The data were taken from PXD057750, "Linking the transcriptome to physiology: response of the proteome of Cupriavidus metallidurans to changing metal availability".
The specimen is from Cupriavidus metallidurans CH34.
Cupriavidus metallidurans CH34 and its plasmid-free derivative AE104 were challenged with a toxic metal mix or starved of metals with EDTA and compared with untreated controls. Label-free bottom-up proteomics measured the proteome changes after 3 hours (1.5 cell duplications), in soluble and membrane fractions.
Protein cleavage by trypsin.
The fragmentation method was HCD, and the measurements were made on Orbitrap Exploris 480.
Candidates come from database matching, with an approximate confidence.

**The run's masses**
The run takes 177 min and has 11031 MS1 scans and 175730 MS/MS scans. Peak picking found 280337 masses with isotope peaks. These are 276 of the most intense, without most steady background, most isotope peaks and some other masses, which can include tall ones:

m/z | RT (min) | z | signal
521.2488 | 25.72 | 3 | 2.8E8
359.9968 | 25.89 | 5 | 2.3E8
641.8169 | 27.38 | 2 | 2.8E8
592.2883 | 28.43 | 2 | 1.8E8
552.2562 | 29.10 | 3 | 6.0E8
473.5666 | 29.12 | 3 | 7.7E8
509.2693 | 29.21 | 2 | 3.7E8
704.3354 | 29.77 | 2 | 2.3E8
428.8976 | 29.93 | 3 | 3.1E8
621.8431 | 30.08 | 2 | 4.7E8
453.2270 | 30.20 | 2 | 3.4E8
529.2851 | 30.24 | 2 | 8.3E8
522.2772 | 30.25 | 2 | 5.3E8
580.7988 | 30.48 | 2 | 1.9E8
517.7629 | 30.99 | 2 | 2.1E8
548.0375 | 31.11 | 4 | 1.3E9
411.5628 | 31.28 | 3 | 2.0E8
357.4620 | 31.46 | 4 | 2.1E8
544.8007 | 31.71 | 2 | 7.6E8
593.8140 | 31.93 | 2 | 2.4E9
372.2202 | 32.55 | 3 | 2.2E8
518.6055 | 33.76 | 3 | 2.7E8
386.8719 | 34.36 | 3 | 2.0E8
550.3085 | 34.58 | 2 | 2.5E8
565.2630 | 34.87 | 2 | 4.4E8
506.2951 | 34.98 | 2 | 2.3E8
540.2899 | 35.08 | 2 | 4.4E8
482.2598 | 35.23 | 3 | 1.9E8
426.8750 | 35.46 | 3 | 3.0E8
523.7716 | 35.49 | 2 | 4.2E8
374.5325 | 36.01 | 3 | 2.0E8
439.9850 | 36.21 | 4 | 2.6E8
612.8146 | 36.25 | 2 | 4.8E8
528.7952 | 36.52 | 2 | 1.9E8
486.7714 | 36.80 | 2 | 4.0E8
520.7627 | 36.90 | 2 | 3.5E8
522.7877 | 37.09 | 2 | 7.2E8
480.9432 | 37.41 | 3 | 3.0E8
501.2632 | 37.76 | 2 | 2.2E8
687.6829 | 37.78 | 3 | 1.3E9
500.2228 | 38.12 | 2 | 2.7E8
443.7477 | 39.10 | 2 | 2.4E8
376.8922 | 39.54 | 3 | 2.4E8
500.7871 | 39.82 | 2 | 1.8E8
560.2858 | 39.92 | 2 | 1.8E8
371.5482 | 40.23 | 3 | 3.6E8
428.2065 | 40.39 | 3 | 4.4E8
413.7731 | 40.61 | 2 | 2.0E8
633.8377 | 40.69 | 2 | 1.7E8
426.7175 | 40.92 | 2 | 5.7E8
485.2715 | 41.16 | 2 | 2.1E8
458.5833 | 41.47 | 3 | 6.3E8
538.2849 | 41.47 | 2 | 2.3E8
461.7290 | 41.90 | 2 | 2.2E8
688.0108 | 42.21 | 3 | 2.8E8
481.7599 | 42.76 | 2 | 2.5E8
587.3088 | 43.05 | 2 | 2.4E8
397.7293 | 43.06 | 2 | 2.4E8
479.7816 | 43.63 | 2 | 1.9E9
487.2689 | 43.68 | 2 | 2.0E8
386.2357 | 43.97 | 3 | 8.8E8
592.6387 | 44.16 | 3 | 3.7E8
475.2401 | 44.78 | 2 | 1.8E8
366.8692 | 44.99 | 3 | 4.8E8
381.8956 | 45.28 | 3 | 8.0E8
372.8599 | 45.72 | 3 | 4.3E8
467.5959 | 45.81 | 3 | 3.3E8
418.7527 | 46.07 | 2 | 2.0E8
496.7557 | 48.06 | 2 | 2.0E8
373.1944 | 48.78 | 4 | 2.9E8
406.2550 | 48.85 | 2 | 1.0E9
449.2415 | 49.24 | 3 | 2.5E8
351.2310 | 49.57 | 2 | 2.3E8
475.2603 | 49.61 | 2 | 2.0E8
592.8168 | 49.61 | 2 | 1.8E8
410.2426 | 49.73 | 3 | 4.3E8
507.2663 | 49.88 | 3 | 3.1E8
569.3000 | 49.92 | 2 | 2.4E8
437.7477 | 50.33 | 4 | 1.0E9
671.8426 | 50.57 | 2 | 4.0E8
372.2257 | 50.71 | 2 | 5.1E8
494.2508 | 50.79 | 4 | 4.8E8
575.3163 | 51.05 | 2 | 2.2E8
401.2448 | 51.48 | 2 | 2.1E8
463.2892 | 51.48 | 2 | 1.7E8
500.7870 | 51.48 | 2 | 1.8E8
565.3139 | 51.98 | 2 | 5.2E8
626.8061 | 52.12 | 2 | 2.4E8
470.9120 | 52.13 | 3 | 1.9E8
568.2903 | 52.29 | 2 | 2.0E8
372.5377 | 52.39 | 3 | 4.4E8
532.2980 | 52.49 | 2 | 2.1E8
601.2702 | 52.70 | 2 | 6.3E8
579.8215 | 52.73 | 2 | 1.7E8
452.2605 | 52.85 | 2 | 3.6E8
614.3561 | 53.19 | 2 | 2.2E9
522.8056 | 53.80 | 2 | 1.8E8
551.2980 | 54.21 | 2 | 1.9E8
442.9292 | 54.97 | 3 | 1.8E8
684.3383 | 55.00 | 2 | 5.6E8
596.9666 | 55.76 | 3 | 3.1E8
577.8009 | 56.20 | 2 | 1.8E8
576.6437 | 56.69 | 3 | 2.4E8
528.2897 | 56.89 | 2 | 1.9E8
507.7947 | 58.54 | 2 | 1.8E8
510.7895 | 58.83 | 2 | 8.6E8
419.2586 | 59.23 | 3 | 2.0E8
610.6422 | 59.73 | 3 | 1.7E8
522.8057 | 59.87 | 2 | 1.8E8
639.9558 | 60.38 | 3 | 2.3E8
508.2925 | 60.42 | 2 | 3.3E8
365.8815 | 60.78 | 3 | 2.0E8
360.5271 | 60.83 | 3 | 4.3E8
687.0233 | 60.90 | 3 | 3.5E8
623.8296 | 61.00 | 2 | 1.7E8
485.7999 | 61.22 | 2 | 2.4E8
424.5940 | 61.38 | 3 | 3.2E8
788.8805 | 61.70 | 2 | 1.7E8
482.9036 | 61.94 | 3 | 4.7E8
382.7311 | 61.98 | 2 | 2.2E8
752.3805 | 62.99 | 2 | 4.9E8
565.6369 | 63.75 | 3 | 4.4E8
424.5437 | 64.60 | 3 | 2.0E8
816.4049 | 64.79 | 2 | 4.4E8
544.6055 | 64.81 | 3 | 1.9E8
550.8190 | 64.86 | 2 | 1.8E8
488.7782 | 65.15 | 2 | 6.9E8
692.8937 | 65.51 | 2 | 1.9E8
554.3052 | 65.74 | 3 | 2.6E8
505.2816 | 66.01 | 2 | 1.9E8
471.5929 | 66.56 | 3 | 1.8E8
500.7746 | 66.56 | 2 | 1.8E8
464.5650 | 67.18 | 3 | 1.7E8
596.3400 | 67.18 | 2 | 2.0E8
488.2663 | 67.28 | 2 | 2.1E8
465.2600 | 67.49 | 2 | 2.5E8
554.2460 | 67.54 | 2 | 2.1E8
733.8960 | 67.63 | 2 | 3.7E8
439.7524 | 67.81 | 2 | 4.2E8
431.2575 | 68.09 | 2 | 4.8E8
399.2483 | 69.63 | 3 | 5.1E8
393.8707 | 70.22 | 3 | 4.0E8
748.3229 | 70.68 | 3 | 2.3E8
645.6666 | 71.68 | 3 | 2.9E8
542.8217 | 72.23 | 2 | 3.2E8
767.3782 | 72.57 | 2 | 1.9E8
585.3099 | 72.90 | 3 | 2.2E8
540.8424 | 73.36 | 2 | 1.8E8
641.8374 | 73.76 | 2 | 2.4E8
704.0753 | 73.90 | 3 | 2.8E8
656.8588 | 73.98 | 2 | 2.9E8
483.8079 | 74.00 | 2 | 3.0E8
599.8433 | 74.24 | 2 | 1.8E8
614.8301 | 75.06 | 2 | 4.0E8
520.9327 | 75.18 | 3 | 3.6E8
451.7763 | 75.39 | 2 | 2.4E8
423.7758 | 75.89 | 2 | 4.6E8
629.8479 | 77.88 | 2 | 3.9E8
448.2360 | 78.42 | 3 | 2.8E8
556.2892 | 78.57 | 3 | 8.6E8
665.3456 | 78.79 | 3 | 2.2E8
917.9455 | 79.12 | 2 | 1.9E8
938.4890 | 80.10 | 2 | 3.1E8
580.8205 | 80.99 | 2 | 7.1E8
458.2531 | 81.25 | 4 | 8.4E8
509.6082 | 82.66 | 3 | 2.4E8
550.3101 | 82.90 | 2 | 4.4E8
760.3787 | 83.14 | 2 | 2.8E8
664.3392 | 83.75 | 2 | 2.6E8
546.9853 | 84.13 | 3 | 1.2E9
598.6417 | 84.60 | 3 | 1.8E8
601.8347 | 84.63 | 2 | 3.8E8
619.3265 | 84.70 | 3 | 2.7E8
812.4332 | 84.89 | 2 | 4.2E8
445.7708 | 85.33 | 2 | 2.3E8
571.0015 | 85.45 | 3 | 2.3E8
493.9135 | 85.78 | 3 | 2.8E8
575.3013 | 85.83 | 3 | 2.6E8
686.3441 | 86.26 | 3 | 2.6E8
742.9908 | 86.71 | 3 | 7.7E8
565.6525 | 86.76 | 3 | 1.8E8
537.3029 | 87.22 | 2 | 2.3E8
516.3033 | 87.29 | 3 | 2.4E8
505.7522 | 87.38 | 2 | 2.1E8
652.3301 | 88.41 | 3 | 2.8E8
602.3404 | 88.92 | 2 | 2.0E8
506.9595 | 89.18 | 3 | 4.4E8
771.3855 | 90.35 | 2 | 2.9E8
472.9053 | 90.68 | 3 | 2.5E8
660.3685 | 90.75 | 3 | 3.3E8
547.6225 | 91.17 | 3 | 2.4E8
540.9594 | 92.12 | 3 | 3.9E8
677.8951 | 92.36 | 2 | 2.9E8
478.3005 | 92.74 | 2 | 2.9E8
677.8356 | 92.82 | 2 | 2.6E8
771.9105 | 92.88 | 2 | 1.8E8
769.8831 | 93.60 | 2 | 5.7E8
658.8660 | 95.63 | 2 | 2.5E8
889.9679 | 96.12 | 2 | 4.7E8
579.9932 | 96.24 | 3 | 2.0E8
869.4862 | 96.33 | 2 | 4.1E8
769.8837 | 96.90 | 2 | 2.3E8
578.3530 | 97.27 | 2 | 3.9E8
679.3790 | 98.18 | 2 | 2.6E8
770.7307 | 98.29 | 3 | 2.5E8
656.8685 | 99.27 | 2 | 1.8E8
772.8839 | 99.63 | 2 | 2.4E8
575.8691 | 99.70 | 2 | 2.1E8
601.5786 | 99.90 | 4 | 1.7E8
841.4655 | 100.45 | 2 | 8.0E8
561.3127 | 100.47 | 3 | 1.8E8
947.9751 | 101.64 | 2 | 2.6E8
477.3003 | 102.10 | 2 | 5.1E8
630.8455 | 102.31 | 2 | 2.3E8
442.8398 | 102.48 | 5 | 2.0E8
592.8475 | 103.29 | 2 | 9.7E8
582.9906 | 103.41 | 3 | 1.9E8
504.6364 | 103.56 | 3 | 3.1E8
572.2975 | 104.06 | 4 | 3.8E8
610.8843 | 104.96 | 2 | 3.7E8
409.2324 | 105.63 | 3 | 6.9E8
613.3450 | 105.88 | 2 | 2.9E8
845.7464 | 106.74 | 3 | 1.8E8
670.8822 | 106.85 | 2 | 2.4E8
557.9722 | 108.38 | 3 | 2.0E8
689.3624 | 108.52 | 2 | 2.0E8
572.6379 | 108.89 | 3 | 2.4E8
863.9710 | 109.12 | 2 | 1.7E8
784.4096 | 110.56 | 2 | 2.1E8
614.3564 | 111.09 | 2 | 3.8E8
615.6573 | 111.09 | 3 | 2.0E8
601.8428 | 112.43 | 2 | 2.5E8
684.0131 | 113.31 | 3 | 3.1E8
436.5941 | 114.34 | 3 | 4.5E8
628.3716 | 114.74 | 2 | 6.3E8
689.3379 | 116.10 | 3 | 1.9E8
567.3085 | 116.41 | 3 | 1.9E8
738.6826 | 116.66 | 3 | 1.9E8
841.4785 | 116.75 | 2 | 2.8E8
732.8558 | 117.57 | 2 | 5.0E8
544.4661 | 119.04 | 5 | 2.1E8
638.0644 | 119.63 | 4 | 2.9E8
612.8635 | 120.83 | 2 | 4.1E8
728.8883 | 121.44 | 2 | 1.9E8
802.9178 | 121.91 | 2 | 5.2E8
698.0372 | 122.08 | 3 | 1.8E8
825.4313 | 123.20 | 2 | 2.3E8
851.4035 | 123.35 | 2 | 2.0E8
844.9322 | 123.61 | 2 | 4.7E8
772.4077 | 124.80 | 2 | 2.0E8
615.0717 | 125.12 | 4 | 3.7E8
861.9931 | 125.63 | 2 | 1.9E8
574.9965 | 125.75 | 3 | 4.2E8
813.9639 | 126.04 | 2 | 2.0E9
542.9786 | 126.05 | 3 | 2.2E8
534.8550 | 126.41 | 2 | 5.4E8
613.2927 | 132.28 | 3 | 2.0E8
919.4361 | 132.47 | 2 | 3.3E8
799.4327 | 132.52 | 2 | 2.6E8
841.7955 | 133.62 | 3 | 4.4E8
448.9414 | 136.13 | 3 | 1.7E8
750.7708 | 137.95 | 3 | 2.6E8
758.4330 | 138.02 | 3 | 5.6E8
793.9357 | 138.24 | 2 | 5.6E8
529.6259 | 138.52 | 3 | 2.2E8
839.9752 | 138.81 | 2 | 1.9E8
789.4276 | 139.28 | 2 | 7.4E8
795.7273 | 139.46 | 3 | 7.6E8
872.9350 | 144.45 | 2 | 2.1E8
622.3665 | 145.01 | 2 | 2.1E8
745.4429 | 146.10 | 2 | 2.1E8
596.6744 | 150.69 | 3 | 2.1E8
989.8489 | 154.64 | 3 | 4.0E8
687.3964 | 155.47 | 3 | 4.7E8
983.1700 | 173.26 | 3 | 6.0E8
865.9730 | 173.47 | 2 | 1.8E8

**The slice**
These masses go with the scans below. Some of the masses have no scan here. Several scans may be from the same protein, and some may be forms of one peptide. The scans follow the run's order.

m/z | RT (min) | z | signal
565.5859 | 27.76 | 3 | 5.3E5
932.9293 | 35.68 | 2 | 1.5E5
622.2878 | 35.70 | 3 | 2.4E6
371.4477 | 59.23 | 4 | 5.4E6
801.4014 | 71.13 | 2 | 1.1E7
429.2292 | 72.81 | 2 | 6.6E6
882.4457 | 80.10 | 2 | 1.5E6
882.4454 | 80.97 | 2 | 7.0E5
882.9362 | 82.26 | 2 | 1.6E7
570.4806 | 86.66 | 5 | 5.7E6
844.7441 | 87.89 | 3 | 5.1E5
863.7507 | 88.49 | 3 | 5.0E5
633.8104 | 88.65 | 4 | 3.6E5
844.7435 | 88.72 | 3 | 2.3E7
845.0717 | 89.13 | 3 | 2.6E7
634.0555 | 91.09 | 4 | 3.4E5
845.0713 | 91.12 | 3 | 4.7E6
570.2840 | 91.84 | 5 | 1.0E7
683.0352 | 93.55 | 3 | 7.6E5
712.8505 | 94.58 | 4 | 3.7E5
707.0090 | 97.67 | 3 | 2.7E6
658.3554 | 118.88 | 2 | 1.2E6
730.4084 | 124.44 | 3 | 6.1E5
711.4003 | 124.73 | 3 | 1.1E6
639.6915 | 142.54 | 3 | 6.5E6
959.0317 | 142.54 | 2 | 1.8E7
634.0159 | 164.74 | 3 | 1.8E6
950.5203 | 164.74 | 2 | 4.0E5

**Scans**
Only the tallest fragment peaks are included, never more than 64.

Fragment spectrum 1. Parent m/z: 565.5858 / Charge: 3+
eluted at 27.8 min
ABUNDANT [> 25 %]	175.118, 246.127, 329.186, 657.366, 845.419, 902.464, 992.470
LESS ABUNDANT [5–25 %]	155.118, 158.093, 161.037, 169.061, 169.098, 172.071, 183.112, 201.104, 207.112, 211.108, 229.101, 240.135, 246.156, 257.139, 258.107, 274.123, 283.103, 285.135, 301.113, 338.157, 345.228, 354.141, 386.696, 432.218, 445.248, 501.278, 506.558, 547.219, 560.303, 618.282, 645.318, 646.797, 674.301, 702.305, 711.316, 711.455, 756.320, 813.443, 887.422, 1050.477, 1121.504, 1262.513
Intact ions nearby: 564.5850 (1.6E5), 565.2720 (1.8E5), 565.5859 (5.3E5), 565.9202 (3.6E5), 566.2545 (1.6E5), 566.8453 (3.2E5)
Peak labels: 246.127 a2, 657.366 y6, 329.186 y6 2+, 175.118 y1, 246.156 y2, 283.103 EGN-H2O internal, 432.218 y4, 887.422 y8, 1050.477 y9, 172.071 GN internal, 274.123 b2, 301.113 EGN internal, 258.107 GEA internal, 702.305 y13-H2O 2+, 158.093 y1-NH3, 646.797 y12 2+, 711.316 y13 2+, 1121.504 y10, 386.696 y7 2+, 618.282 y11 2+
Possible sequences:
1. C(cam)LEGNAYDDPKGEAR, 99%

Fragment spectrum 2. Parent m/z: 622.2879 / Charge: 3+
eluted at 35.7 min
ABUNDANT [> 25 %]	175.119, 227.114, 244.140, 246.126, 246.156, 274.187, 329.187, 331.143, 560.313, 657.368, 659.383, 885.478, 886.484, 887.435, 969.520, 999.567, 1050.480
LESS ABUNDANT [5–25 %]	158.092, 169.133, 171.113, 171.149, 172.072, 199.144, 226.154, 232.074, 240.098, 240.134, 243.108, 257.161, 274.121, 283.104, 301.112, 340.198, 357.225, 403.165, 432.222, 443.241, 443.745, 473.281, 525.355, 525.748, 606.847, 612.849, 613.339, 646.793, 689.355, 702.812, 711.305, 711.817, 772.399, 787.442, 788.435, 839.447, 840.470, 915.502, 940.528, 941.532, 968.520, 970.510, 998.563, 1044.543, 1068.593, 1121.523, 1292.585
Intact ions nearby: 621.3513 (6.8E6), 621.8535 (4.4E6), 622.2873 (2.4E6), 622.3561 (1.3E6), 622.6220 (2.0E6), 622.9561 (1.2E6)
Against scan 1, the neutral mass is about 170.11 Da heavier. Recurring here: that scan's y1, y2, y4, y6, y6 2+, y9, y10 and y12 2+.
Peak labels: 657.368 y6, 175.119 y1, 560.313 y5, 329.187 y6 2+, 331.143 b3, 246.156 y2, 1050.480 y9, 171.113 b2, 646.793 y12 2+, 432.222 y4, 772.399 y7, 283.104 EGN-H2O internal, 1292.585 y12, 1121.523 y10, 158.092 y1-NH3, 525.748 y9 2+, 403.165 C(cam)LE internal, 243.108 GNA internal, 301.112 EGN internal, 702.812 y13-NH3 2+
Possible sequences:
1. VAC(cam)LEGNAYDDPKGEAR, 99%

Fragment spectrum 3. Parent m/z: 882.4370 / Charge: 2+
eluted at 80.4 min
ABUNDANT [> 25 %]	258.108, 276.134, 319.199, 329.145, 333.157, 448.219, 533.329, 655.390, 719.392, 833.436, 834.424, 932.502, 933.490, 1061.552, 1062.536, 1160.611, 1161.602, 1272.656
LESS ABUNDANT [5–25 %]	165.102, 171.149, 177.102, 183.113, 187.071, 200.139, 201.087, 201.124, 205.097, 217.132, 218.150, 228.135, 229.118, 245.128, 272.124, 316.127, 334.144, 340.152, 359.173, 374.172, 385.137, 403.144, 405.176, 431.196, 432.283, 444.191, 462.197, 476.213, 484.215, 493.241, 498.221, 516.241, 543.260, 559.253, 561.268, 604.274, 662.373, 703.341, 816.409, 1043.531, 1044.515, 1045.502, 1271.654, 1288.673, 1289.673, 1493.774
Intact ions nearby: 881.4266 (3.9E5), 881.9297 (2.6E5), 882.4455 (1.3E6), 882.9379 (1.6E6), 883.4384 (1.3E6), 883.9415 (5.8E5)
Peak labels: 719.392 y7, 1061.552 y10, 319.199 y3, 833.436 y8, 1160.611 y11, 448.219 a5, 258.108 AEG internal, 333.157 GFQ internal, 533.329 y5, 1272.656 y12-NH3 13C, 932.502 y9, 329.145 b4, 1044.515 y10-NH3, 476.213 b5, 1271.654 y12-NH3, 432.283 y4, 604.274 b6, 218.150 y2, 200.139 y2-H2O, 272.124 b3, 1288.673 y12, 703.341 b7, 405.176 AEGF internal, 816.409 y8-NH3, 1043.531 y10-H2O, 662.373 y6, 462.197 EGFQ internal, 201.124 y2-NH3, 1045.502 b10
Possible sequences:
1. AAEGFQVEVNGETLTAK, 90%

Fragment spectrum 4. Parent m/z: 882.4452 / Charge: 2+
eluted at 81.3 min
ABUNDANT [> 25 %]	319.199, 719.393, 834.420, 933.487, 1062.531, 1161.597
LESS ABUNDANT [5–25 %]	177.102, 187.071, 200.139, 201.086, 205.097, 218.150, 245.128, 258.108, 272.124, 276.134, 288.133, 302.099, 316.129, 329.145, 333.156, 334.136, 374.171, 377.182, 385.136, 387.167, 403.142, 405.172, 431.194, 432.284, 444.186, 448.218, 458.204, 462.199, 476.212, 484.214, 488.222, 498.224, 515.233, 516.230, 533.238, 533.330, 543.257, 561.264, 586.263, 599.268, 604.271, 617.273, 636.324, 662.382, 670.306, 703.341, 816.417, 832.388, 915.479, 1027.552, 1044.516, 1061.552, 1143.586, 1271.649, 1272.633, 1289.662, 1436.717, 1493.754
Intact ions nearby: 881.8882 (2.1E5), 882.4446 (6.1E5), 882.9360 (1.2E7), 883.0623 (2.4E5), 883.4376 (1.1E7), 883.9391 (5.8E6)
Same precursor as scan 3. The peaks in common include scan 3's b7, y2, y3, y4, y5, y6, y7 and y10.
Peak labels: 719.393 y7, 319.199 y3, 448.218 a5, 333.156 GFQ internal, 1044.516 y10-NH3, 329.145 b4, 533.330 y5, 258.108 AEG internal, 476.212 b5, 272.124 b3, 432.284 y4, 604.271 b6, 218.150 y2, 1271.649 y12-NH3, 462.199 EGFQ internal, 1061.552 y10, 816.417 y8-NH3, 1143.586 y11-NH3, 200.139 y2-H2O, 703.341 b7, 662.382 y6, 636.324 y12-NH3 2+, 586.263 b6-H2O, 915.479 y9-NH3, 458.204 b5-H2O, 832.388 b8
Possible sequences:
1. AAEGFQVEVNGETLTAK, 99%

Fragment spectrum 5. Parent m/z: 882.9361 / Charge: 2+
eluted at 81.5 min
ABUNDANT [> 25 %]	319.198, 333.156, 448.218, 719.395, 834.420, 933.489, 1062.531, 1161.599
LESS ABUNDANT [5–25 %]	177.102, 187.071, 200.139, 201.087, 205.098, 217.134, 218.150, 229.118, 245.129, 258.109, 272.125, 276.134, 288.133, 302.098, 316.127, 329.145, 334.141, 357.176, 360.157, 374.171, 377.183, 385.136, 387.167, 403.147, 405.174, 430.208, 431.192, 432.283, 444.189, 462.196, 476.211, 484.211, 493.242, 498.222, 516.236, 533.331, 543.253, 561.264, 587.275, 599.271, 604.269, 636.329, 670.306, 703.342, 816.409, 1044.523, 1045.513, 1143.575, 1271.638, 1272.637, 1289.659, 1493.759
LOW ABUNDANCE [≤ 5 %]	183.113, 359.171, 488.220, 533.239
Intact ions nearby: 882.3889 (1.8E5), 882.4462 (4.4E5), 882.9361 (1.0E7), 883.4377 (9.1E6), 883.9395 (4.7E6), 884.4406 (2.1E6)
Relative to scan 4, this peptide measures about 0.98 Da heavier. The peaks in common include scan 4's b5, b6, b7, y2, y3, y4, y5 and y7. Shifted by that mass: scan 4's y10 to 1062.531.
Peak labels: 834.420 y8, 1062.531 y10, 933.489 y9, 1161.599 y11, 719.395 y7, 333.156 GFQ internal, 448.218 a5, 319.198 y3, 276.134 FQ internal, 1272.637 y12-NH3, 533.331 y5, 1044.523 y10-H2O, 258.109 AEG internal, 329.145 b4, 1289.659 y12, 272.125 b3, 604.269 b6, 476.211 b5, 187.071 EG internal, 205.098 GF internal, 177.102 GF-CO internal, 218.150 y2, 316.127 EGF-H2O internal, 1271.638 y12-H2O, 201.087 AE internal, 462.196 EGFQ internal, 405.174 AEGF internal, 432.283 y4, 816.409 y8-H2O, 703.342 b7, 403.147 N(deam)GET internal, 636.329 y12-H2O 2+, 1045.513 y10-NH3, 302.098 N(deam)GE internal, 200.139 y2-H2O, 229.118 VE internal, 357.176 QVE internal, 334.141 EGF internal, 1493.759 y14
Possible sequences:
1. AAEGFQVEVN(deam)GETLTAK, 99%

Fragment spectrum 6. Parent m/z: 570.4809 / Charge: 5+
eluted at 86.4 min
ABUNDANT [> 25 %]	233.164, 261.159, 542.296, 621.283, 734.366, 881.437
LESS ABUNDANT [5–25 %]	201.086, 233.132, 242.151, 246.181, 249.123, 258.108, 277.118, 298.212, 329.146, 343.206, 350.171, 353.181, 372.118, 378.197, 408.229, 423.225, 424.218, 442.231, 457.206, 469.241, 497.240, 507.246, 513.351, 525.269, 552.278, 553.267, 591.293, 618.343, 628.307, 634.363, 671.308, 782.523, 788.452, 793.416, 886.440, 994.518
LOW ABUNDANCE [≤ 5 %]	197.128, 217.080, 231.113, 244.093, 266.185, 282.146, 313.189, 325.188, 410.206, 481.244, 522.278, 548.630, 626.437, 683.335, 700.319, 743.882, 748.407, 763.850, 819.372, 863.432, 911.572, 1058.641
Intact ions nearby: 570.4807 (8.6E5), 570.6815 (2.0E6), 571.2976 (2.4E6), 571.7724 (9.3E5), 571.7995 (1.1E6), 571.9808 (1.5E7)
Peak labels: 246.181 y2, 886.440 y17 2+, 618.343 y6, 788.452 y8, 591.293 y17 3+, 298.212 b3, 793.416 y15 2+, 683.335 y19 3+
Possible sequences:
1. ALLASSEEFEN(deam)ASHHLADHGITVGDVK, 50%

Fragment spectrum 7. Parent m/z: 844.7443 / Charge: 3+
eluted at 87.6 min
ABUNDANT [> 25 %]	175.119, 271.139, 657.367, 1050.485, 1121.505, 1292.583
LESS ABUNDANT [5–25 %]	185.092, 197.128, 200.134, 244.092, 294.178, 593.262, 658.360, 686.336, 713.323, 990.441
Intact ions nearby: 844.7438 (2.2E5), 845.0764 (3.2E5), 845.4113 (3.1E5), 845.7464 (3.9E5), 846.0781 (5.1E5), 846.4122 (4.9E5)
Against scan 2, the neutral mass is about 667.37 Da heavier. Recurring here: that scan's y1, y6, y9 and y12.
Peak labels: 657.367 y6, 271.139 b3, 1050.485 y9, 175.119 y1, 1292.583 y12
Possible sequences:
1. AAQLGLNVAC(cam)LEGNAYDDPKGEAR, 90%

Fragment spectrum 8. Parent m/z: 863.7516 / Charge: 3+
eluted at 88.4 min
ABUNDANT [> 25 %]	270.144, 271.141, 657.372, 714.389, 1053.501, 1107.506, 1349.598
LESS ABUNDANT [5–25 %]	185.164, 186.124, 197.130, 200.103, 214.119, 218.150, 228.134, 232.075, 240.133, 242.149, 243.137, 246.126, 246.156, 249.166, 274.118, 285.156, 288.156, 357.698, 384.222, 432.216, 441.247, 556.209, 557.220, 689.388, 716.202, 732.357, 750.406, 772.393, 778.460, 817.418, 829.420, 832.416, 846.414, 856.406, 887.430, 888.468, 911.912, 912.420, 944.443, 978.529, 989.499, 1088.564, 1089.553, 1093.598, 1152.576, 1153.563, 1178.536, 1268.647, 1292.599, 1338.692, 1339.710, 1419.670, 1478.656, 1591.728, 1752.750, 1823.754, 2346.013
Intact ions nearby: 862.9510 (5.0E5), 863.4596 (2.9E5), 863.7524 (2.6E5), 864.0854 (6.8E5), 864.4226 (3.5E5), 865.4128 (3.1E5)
Compared with scan 7, this peptide measures about 57.02 Da heavier. The peaks in common include that scan's b3. Moved by the same mass: that scan's y6 to 714.389, y9 to 1107.506, y12 to 1349.598.
Peak labels: 714.389 y6, 271.141 b3, 1349.598 y12, 1107.506 y9, 432.216 y4, 1478.656 y13, 285.156 GLN internal, 357.698 y6 2+, 246.156 y2, 829.420 y7, 200.103 AQ internal, 1093.598 b11-H2O, 214.119 NV internal, 242.149 QL internal, 944.443 y8, 384.222 b4, 228.134 LN internal, 1178.536 y10, 912.420 y16 2+ 13C, 232.075 AC(cam) internal, 186.124 NV-CO internal, 1591.728 y14, 1292.599 y11, 911.912 y16 2+, 750.406 b8-NH3, 441.247 b5
Possible sequences:
1. AAQLGLNVAC(cam)LEGNAYDDPK(cam)GEAR, 70%

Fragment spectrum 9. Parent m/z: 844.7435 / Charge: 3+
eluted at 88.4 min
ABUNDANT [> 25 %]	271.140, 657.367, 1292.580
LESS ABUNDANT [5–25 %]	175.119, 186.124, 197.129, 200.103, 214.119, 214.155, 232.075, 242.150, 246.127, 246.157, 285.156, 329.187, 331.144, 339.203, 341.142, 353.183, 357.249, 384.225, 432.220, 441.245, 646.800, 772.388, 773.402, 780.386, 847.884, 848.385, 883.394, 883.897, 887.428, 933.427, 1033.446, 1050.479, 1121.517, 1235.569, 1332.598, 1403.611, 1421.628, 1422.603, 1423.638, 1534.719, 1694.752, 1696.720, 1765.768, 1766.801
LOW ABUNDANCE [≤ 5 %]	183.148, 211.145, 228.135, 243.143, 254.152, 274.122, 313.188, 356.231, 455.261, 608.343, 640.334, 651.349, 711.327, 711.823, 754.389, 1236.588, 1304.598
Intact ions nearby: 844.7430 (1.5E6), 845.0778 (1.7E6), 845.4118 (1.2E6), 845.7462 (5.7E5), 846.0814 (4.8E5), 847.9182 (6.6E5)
The same precursor as scan 7. Shared peaks include scan 7's b3, y1, y6, y9 and y12.
Peak labels: 657.367 y6, 271.140 b3, 1292.580 y12, 1421.628 y13, 772.388 y7, 285.156 GLN internal, 432.220 y4, 246.157 y2, 1050.479 y9, 887.428 y8, 1121.517 y10, 1765.768 y16, 883.897 y16 2+ 13C, 232.075 AC(cam) internal, 175.119 y1, 1694.752 y15, 200.103 AQ internal, 186.124 KG internal, 329.187 y6 2+, 242.150 QL internal, 384.225 b4, 1534.719 y14, 1235.569 y11, 214.119 NV internal, 1033.446 y9-NH3, 848.385 y15 2+ 13C, 883.394 y16 2+, 214.155 QL-CO internal, 646.800 y12 2+, 246.127 C(cam)L-CO internal, 441.245 b5, 847.884 y15 2+, 331.144 VAC(cam) internal, 1403.611 y13-H2O, 228.135 LN internal, 711.823 y13 2+ 13C, 313.188 AQL internal, 711.327 y13 2+, 274.122 C(cam)L internal, 640.334 y6-NH3, 754.389 y7-H2O, 356.231 a4, 651.349 b7-NH3, 243.143 a3
Possible sequences:
1. AAQLGLNVAC(cam)LEGNAYDDPKGEAR, 99%

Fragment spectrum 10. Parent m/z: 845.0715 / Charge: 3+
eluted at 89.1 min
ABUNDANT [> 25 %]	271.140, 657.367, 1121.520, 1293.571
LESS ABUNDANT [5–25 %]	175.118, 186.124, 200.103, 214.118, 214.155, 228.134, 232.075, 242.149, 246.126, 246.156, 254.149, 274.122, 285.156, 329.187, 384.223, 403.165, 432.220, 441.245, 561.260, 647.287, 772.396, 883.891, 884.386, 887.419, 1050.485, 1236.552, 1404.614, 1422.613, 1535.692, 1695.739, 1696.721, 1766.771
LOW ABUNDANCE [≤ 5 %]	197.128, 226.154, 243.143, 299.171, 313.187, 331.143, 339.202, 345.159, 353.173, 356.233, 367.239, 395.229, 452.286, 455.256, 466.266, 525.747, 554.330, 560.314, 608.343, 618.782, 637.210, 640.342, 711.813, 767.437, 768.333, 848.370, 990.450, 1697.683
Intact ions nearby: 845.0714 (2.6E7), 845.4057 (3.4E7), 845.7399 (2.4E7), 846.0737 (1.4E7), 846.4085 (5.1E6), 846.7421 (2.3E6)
Against scan 7, this peptide measures about 0.98 Da heavier. The peaks in common include that scan's b3, y1, y6 and y9. Moved by the same mass: that scan's y12 to 1293.571.
Peak labels: 657.367 y6, 271.140 b3, 1293.571 y12, 1121.520 y10, 1422.613 y13, 772.396 y7, 285.156 GLN internal, 1050.485 y9, 246.156 y2, 432.220 y4, 329.187 y6 2+, 232.075 AC(cam) internal, 1236.552 y11, 1535.692 y14, 384.223 b4, 887.419 y8, 214.118 NV internal, 1695.739 y15, 200.103 AQ internal, 1766.771 y16, 246.126 C(cam)L-CO internal, 186.124 KG internal, 561.260 y10 2+, 884.386 y16 2+ 13C, 242.149 QL internal, 441.245 b5, 647.287 y12 2+, 214.155 QL-CO internal, 403.165 C(cam)LE internal, 883.891 y16 2+, 228.134 LN internal, 1404.614 y13-H2O, 274.122 C(cam)L internal, 175.118 y1, 313.187 AQL internal, 711.813 y13 2+, 640.342 y6-NH3, 345.159 AC(cam)L internal, 525.747 y9 2+, 848.370 y15 2+, 331.143 VAC(cam) internal, 243.143 a3, 560.314 y5, 990.450 y18 2+, 226.154 PK internal, 767.437 b8, 299.171 QLG internal, 618.782 y11 2+, 554.330 b6
Possible sequences:
1. AAQLGLNVAC(cam)LEGN(deam)AYDDPKGEAR, 99%

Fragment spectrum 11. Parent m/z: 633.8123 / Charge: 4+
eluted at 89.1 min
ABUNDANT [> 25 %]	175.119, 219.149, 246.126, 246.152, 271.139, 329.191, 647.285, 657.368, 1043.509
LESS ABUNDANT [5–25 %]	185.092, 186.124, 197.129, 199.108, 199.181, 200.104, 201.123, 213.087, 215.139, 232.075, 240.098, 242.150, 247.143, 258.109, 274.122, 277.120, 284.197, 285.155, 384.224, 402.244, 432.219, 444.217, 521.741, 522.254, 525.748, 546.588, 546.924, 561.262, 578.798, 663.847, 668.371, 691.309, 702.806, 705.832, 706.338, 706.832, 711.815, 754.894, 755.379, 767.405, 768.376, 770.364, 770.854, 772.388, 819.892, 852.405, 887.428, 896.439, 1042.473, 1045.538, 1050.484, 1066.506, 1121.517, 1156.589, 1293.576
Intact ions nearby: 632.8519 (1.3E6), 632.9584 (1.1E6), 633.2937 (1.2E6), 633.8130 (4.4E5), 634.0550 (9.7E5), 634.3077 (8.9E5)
Same neutral mass as scan 7, at another charge, but 2 min later. The peaks in common include that scan's b3, y1, y6 and y9.
Peak labels: 657.368 y6, 175.119 y1, 329.191 y6 2+, 246.152 y2, 271.139 b3, 561.262 y10 2+, 432.219 y4, 772.388 y7, 887.428 y8, 1050.484 y9, 525.748 y9 2+, 240.098 GEA-H2O internal, 285.155 GLN internal, 384.224 b4, 1066.506 y20-NH3 2+, 755.379 y7-NH3, 1042.473 b20-NH3 2+, 1121.517 y10, 702.806 y13-NH3 2+, 668.371 b7, 444.217 y8 2+, 258.109 GEA internal, 284.197 LGL internal
Possible sequences:
1. AAQLGLNVAC(cam)LEGNAYDDPKGEAR, 90%

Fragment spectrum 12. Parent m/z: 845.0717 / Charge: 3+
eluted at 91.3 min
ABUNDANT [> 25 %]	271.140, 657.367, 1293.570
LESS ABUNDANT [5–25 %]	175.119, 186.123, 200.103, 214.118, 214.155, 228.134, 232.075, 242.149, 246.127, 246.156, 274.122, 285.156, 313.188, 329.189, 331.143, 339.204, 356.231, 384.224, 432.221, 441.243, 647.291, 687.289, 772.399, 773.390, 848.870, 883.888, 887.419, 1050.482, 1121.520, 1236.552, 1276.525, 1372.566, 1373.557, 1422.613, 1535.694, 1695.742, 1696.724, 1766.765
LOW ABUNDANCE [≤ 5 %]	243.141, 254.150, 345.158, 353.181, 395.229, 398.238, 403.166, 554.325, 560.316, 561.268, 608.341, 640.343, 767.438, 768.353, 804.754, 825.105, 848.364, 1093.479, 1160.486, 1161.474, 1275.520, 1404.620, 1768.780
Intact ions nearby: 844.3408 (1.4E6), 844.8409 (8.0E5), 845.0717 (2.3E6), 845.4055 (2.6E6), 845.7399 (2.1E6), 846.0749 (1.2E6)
Same precursor as scan 10, but 2 min later. Recurring here: that scan's y12, y12 2+, y13, y14, y15, y15 2+, y16 and y16 2+.
Peak labels: 657.367 y6, 271.140 b3, 1293.570 y12, 1422.613 y13, 1121.520 y10, 285.156 GLN internal, 772.399 y7, 1050.482 y9, 246.156 y2, 232.075 AC(cam) internal, 384.224 b4, 200.103 AQ internal, 1535.694 y14, 432.221 y4, 1766.765 y16, 887.419 y8, 1695.742 y15, 329.189 y6 2+, 242.149 QL internal, 175.119 y1, 441.243 b5, 214.118 NV internal, 883.888 y16 2+, 186.123 KG internal, 1236.552 y11, 848.870 y15 2+ 13C, 246.127 C(cam)L-CO internal, 1276.525 y12-NH3, 214.155 QL-CO internal, 647.291 y12 2+, 228.134 LN internal, 313.188 AQL internal, 274.122 C(cam)L internal, 331.143 VAC(cam) internal, 356.231 a4, 848.364 y15 2+, 345.158 AC(cam)L internal, 640.343 y6-NH3, 243.141 a3, 561.268 y10 2+, 398.238 LGLN internal, 767.438 b8, 403.166 C(cam)LE internal, 768.353 y14 2+, 1404.620 y13-H2O, 560.316 y5, 554.325 b6
Possible sequences:
1. AAQLGLNVAC(cam)LEGN(deam)AYDDPKGEAR, 99%

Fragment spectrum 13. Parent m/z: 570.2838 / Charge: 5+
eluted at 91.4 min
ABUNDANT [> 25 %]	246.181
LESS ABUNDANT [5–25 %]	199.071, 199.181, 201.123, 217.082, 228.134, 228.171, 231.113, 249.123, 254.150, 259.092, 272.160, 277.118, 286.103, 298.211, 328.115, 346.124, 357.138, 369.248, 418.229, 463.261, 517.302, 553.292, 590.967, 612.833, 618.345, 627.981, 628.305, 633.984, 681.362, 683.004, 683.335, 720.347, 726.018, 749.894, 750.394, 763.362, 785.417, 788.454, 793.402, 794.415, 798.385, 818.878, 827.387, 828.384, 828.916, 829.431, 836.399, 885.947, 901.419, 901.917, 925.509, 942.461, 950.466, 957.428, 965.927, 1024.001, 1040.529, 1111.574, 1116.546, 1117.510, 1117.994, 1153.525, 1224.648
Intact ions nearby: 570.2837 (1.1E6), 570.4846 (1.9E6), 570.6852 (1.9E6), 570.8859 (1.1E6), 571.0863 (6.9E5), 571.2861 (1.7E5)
Peak labels: 246.181 y2, 618.345 y6, 788.454 y8, 249.123 EF-CO internal, 217.082 SE internal, 298.211 b3, 885.947 y17 2+, 681.362 y13 2+, 950.466 y18 2+, 418.229 y4, 1024.001 y19 2+, 828.916 y16 2+, 925.509 y9, 277.118 EF internal, 272.160 LAS internal, 199.071 SE-H2O internal, 228.171 y2-H2O, 633.984 y18 3+, 793.402 y15 2+, 590.967 y17 3+, 346.124 SEE internal, 612.833 y12 2+, 259.092 EE internal, 517.302 y5, 1040.529 y10, 750.394 y14 2+ 13C, 369.248 b4, 749.894 y14 2+, 683.004 y19 3+, 1111.574 y11, 726.018 y20 3+, 1224.648 y12, 254.150 LAS-H2O internal, 463.261 y9 2+, 201.123 TV internal, 328.115 SEE-H2O internal
Possible sequences:
1. ALLASSEEFENASHHLADHGITVGDVK, 99%

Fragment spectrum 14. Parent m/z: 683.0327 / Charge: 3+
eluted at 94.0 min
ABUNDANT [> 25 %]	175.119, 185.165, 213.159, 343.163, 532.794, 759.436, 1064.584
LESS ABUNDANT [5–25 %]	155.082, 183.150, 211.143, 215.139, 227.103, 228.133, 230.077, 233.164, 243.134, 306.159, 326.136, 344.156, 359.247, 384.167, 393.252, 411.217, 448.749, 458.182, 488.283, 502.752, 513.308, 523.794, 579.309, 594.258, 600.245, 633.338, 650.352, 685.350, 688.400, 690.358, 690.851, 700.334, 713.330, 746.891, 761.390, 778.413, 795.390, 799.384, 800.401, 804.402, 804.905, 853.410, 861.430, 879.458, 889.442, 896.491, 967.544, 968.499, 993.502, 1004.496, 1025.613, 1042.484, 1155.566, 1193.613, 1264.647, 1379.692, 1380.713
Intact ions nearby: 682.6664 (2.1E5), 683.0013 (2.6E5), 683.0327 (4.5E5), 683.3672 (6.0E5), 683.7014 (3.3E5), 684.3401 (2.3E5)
Peak labels: 185.165 a2, 1064.584 y10, 213.159 b2, 532.794 y10 2+, 175.119 y1, 759.436 y7, 343.163 IND internal, 896.491 y8, 688.400 y6, 227.103 EP internal, 230.077 ND internal, 861.430 y16 2+, 690.358 y13 2+, 1379.692 y13, 448.749 y8 2+, 746.891 y14 2+, 1193.613 y11, 1264.647 y12, 228.133 IN internal, 804.905 y15 2+ 13C, 967.544 y9, 795.390 y15-H2O 2+, 306.159 PAH internal, 523.794 y10-H2O 2+, 879.458 y8-NH3, 804.402 y15 2+, 488.283 y4, 359.247 y3
Possible sequences:
1. LVINDLDAEPAHATVEALR, 99%

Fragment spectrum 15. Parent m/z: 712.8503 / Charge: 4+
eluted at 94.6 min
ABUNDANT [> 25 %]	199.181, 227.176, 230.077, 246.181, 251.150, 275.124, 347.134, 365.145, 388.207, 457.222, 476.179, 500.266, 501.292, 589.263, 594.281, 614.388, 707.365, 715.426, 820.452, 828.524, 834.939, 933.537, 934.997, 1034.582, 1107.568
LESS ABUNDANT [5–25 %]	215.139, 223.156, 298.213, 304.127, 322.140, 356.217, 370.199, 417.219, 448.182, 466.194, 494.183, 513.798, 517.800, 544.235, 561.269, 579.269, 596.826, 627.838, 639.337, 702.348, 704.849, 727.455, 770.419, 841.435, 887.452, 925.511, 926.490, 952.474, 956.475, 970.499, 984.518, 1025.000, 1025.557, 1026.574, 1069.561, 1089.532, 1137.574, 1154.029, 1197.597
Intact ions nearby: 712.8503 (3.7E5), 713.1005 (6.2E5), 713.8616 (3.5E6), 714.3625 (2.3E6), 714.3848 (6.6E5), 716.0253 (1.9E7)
Peak labels: 500.266 y14 3+, 246.181 y2, 298.213 b3, 925.511 y9
Possible sequences:
1. ALLASSEEFEN(deam)ASHHLADHGITVGDVK, 35%
2. ALLASSEEFENASHHLADHGITVGDVK isolated at M+1, 5%
The 1 Da shift has two readings: isotope or deamidation.

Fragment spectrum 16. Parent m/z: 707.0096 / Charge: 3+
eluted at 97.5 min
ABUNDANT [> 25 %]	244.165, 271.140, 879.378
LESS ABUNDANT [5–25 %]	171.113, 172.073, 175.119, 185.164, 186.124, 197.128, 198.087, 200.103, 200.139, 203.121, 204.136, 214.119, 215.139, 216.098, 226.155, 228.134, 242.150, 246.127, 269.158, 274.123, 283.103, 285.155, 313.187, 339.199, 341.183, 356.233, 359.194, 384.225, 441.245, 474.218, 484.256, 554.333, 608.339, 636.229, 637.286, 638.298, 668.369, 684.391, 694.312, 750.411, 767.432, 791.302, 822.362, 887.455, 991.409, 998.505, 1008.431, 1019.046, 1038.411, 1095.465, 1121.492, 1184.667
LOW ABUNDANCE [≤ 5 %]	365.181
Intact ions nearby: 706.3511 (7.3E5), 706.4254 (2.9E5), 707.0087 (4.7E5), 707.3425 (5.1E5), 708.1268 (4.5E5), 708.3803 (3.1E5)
Relative to scan 9, the neutral mass is about 413.20 Da lighter. Shared peaks include scan 9's b3, b4 and b5. Moved by the same mass: that scan's y6 to 244.165 (y2 here), y7 to 359.194 (y3 here), y8 to 474.218 (y4 here), y9 to 637.286 (y5 here), y11 to 822.362 (y7 here).
Peak labels: 244.165 y2, 271.140 b3, 879.378 y8, 1008.431 y9, 637.286 y5, 285.155 GLN internal, 214.119 NV internal, 668.369 b7, 767.432 b8, 226.155 y2-H2O, 246.127 C(cam)L-CO internal, 186.124 NV-CO internal, 384.225 b4, 171.113 LG internal, 822.362 y7, 1121.492 y10, 750.411 b8-NH3, 441.245 b5, 274.123 C(cam)L internal, 474.218 y4, 228.134 LN internal, 998.505 b10, 359.194 y3, 200.103 AQ internal, 554.333 b6, 242.150 QL internal, 313.187 AQL internal, 200.139 LN-CO internal, 991.409 y9-NH3, 172.073 GN internal, 341.183 y3-H2O
Possible sequences:
1. AAQLGLNVAC(cam)LEGNAYDDPK, 99%

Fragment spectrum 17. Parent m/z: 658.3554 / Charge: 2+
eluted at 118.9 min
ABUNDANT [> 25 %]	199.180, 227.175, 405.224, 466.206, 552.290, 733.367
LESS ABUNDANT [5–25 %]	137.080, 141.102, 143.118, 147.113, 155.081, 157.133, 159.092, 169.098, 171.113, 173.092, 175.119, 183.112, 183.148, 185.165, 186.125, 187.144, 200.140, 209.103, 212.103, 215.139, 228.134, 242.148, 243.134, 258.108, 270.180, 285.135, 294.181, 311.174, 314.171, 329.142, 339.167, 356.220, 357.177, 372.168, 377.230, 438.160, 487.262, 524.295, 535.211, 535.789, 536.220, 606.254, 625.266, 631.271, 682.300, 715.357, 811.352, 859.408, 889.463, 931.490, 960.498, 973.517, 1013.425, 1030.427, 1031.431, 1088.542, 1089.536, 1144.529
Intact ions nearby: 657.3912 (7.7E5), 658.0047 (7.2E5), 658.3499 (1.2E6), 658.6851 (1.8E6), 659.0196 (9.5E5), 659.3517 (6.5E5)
Peak labels: no assignments
Possible sequences: unknown

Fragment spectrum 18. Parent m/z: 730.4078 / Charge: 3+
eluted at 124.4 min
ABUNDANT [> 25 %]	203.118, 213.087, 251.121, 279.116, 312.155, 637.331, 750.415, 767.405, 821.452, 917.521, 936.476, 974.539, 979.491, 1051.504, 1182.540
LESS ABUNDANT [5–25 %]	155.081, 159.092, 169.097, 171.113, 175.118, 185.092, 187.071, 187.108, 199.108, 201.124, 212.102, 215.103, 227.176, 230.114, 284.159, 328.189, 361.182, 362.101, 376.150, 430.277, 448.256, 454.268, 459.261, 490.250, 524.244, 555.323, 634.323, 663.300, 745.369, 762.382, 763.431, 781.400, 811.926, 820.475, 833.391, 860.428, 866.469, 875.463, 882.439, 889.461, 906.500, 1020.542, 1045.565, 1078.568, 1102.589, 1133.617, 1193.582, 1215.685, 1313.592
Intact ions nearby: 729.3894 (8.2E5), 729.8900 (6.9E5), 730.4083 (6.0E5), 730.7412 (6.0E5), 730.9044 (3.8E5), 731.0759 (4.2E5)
Peak labels: 917.521 y9, 974.539 b8, 175.118 y1, 875.463 b7, 1102.589 y12, 459.261 y9 2+, 762.382 b6, 820.475 y8, 663.300 b5, 1045.565 y11, 1215.685 b11, 430.277 y4, 763.431 y7
Possible sequences:
1. SK(cam)QFDVLVIGAGPGGYIAAIR, 30%
2. (cam)-SKQFDVLVIGAGPGGYIAAIR, 5%
Too few site-determining ions to place the modification firmly.

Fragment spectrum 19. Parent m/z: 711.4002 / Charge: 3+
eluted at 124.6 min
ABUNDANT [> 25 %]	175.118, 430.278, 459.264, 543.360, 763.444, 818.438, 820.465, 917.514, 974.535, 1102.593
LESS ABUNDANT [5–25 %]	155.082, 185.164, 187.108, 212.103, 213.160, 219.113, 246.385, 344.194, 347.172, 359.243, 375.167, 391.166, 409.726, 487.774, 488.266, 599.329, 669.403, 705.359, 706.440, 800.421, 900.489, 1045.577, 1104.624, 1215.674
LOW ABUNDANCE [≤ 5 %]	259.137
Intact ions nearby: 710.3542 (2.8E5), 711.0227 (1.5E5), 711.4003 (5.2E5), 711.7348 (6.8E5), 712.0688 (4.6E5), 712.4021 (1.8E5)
Peak labels: 917.514 b8, 820.465 y8, 974.535 y10, 1102.593 y12, 763.444 y7, 459.264 b8 2+, 430.278 y4, 818.438 b7, 543.360 y5, 175.118 y1, 705.359 b6, 1215.674 b12, 1045.577 y11, 155.082 GP internal, 212.103 GPG internal, 185.164 VL-CO internal, 213.160 VL internal, 359.243 y3, 344.194 b3, 487.774 y10 2+, 409.726 b7 2+, 375.167 PGGY internal, 900.489 b8-NH3, 800.421 b7-H2O, 599.329 b12-H2O 2+
Possible sequences:
1. SKQFDVLVIGAGPGGYIAAIR, 99%

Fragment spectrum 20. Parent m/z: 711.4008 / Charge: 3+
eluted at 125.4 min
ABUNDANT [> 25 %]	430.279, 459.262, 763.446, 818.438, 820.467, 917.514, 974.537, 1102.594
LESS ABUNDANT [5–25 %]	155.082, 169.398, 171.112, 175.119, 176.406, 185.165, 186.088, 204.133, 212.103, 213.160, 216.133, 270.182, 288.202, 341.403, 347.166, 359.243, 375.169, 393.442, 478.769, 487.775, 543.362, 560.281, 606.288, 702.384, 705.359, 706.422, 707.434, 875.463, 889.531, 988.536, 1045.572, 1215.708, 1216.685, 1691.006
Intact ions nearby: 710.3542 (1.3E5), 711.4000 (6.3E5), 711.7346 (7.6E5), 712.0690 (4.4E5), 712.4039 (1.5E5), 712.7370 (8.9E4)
Same precursor as scan 19. The peaks in common include that scan's y4, y5, y7, y8, y10, y10 2+, y11 and y12.
Peak labels: 917.514 b8, 820.467 y8, 1102.594 y12, 459.262 b8 2+, 974.537 y10, 818.438 b7, 763.446 y7, 430.279 y4, 543.362 y5, 487.775 y10 2+, 175.119 y1, 1045.572 y11, 705.359 b6, 185.165 VL-CO internal, 212.103 GPG internal, 155.082 GP internal, 1215.708 y13, 288.202 y2, 359.243 y3, 606.288 b5, 706.422 y6, 270.182 VIG internal, 186.088 GAG internal, 216.133 b2, 171.112 IG internal, 213.160 VL internal
Possible sequences:
1. SKQFDVLVIGAGPGGYIAAIR, 99%

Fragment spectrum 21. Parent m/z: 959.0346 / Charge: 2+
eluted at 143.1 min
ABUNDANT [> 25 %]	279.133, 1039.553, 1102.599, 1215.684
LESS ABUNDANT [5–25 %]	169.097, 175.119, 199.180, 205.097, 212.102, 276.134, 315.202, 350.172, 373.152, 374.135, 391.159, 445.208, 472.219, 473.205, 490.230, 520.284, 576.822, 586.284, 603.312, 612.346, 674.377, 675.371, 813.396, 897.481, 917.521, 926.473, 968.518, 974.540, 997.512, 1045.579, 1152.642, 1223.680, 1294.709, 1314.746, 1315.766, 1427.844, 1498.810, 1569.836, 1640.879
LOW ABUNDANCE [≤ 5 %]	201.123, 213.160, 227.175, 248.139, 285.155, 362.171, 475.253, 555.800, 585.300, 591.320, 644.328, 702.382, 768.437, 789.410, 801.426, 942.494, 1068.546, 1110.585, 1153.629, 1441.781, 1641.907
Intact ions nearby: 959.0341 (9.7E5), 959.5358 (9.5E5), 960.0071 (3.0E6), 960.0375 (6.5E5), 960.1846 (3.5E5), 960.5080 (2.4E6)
Against scan 19, this peptide measures about 215.12 Da lighter. Recurring here: scan 19's y1, y10, y11 and y12. Moved by the same mass: scan 19's b6 to 490.230 (b4 here), b7 to 603.312 (b5 here), b8 to 702.382 (b6 here).
Peak labels: 1102.599 y12, 1215.684 y13, 974.540 y10, 1314.746 y14, 276.134 b2, 212.102 GPG internal, 917.521 y9, 1045.579 y11, 1427.844 y15, 391.159 b3, 175.119 y1, 473.205 b4-NH3, 490.230 b4, 603.312 b5, 374.135 b3-NH3, 472.219 b4-H2O, 373.152 b3-H2O, 586.284 b5-NH3, 362.171 FDV internal, 475.253 FDVL internal, 248.139 a2, 702.382 b6, 585.300 b5-H2O
Possible sequences:
1. QFDVLVIGAGPGGYIAAIR, 99%

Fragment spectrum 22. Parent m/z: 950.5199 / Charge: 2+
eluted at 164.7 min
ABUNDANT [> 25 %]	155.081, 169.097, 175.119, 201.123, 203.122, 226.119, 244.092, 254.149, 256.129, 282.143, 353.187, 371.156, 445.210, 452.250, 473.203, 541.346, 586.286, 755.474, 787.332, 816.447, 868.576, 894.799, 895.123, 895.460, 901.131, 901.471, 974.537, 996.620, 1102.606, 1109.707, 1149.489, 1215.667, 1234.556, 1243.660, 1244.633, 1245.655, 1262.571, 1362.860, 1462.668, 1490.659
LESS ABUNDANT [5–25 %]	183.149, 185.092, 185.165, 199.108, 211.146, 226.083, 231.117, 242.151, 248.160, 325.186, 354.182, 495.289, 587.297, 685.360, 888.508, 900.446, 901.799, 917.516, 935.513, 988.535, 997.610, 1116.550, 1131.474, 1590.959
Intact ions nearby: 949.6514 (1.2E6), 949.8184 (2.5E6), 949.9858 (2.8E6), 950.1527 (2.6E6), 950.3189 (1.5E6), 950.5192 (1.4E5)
Relative to scan 21, this peptide measures about 17.03 Da lighter. Shared peaks include scan 21's y1, y9, y10, y12 and y13. Moved by the same mass: that scan's b4 to 473.203, b5 to 586.286, b6 to 685.360.
Peak labels: 473.203 b4, 1102.606 y12, 586.286 b5, 1215.667 y13, 974.537 y10, 175.119 y1, 445.210 a4, 917.516 y9, 231.117 a2, 685.360 b6
Possible sequences:
1. (pyro)-QFDVLVIGAGPGGYIAAIR, 90%

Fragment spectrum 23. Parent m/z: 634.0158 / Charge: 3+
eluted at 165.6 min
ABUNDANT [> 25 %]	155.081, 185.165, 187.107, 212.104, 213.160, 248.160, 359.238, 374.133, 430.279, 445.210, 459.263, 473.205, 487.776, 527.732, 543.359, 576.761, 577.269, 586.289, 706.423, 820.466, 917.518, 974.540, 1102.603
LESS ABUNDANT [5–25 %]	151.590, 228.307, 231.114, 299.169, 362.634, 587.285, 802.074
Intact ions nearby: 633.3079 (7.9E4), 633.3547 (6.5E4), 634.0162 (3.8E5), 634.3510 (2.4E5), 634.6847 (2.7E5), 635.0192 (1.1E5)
Same neutral mass as scan 22, at another charge. Shared peaks include scan 22's b4, b5, y9, y10 and y12.
Peak labels: 473.205 b4, 820.466 y8, 445.210 a4, 430.279 y4, 459.263 y9 2+, 586.289 b5, 917.518 y9, 974.540 y10, 543.359 y5, 1102.603 y12, 374.133 b3, 213.160 VL internal, 185.165 VL-CO internal, 155.081 GP internal, 212.104 GPG internal, 706.423 y6, 487.776 y10 2+, 359.238 y3, 231.114 a2, 299.169 IGAG internal
Possible sequences:
1. (pyro)-QFDVLVIGAGPGGYIAAIR, 99%

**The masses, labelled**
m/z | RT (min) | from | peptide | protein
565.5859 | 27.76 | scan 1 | C(cam)LEGNAYDDPKGEAR | odhL
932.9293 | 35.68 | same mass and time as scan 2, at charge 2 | VAC(cam)LEGNAYDDPKGEAR | odhL
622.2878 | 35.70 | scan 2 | VAC(cam)LEGNAYDDPKGEAR | odhL
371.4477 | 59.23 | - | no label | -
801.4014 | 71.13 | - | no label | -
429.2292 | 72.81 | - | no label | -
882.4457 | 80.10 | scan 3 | AAEGFQVEVNGETLTAK | odhL
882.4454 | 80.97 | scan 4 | AAEGFQVEVNGETLTAK | odhL
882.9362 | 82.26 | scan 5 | AAEGFQVEVN(deam)GETLTAK | odhL
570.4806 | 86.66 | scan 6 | ALLASSEEFEN(deam)ASHHLADHGITVGDVK (uncertain) | odhL, if the peptide is right
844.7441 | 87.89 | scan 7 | AAQLGLNVAC(cam)LEGNAYDDPKGEAR | odhL
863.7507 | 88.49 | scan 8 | AAQLGLNVAC(cam)LEGNAYDDPK(cam)GEAR (uncertain) | odhL, if the peptide is right
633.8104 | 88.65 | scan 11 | AAQLGLNVAC(cam)LEGNAYDDPKGEAR | odhL
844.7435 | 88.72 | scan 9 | AAQLGLNVAC(cam)LEGNAYDDPKGEAR | odhL
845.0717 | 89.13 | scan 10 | AAQLGLNVAC(cam)LEGN(deam)AYDDPKGEAR | odhL
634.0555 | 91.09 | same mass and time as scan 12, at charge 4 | AAQLGLNVAC(cam)LEGN(deam)AYDDPKGEAR | odhL
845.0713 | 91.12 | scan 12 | AAQLGLNVAC(cam)LEGN(deam)AYDDPKGEAR | odhL
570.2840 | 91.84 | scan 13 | ALLASSEEFENASHHLADHGITVGDVK | odhL
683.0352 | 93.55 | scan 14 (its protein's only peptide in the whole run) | LVINDLDAEPAHATVEALR | fabG (rests on one peptide)
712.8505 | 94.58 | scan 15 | ALLASSEEFEN(deam)ASHHLADHGITVGDVK (only a guess) | odhL, if the peptide is right
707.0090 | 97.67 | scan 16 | AAQLGLNVAC(cam)LEGNAYDDPK | odhL
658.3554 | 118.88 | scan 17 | no label | -
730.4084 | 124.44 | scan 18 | SK(cam)QFDVLVIGAGPGGYIAAIR (only a guess) | odhL, if the peptide is right
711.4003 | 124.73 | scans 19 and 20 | SKQFDVLVIGAGPGGYIAAIR | odhL
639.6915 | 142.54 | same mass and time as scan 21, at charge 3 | QFDVLVIGAGPGGYIAAIR | odhL
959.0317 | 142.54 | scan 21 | QFDVLVIGAGPGGYIAAIR | odhL
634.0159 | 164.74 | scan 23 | (pyro)-QFDVLVIGAGPGGYIAAIR | odhL
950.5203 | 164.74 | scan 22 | (pyro)-QFDVLVIGAGPGGYIAAIR | odhL

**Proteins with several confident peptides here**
- Scans 1, 2, 3, 4, 5, 7, 9, 10, 11, 12, 13, 16, 19, 20, 21, 22 and 23: 8 peptides of Dihydrolipoyl dehydrogenase (odhL, Q1LLP9). These scans cover residues 2-46, 61-87 and 130-146 of its 474 residues. Scans 6, 8, 15 and 18 may belong here too.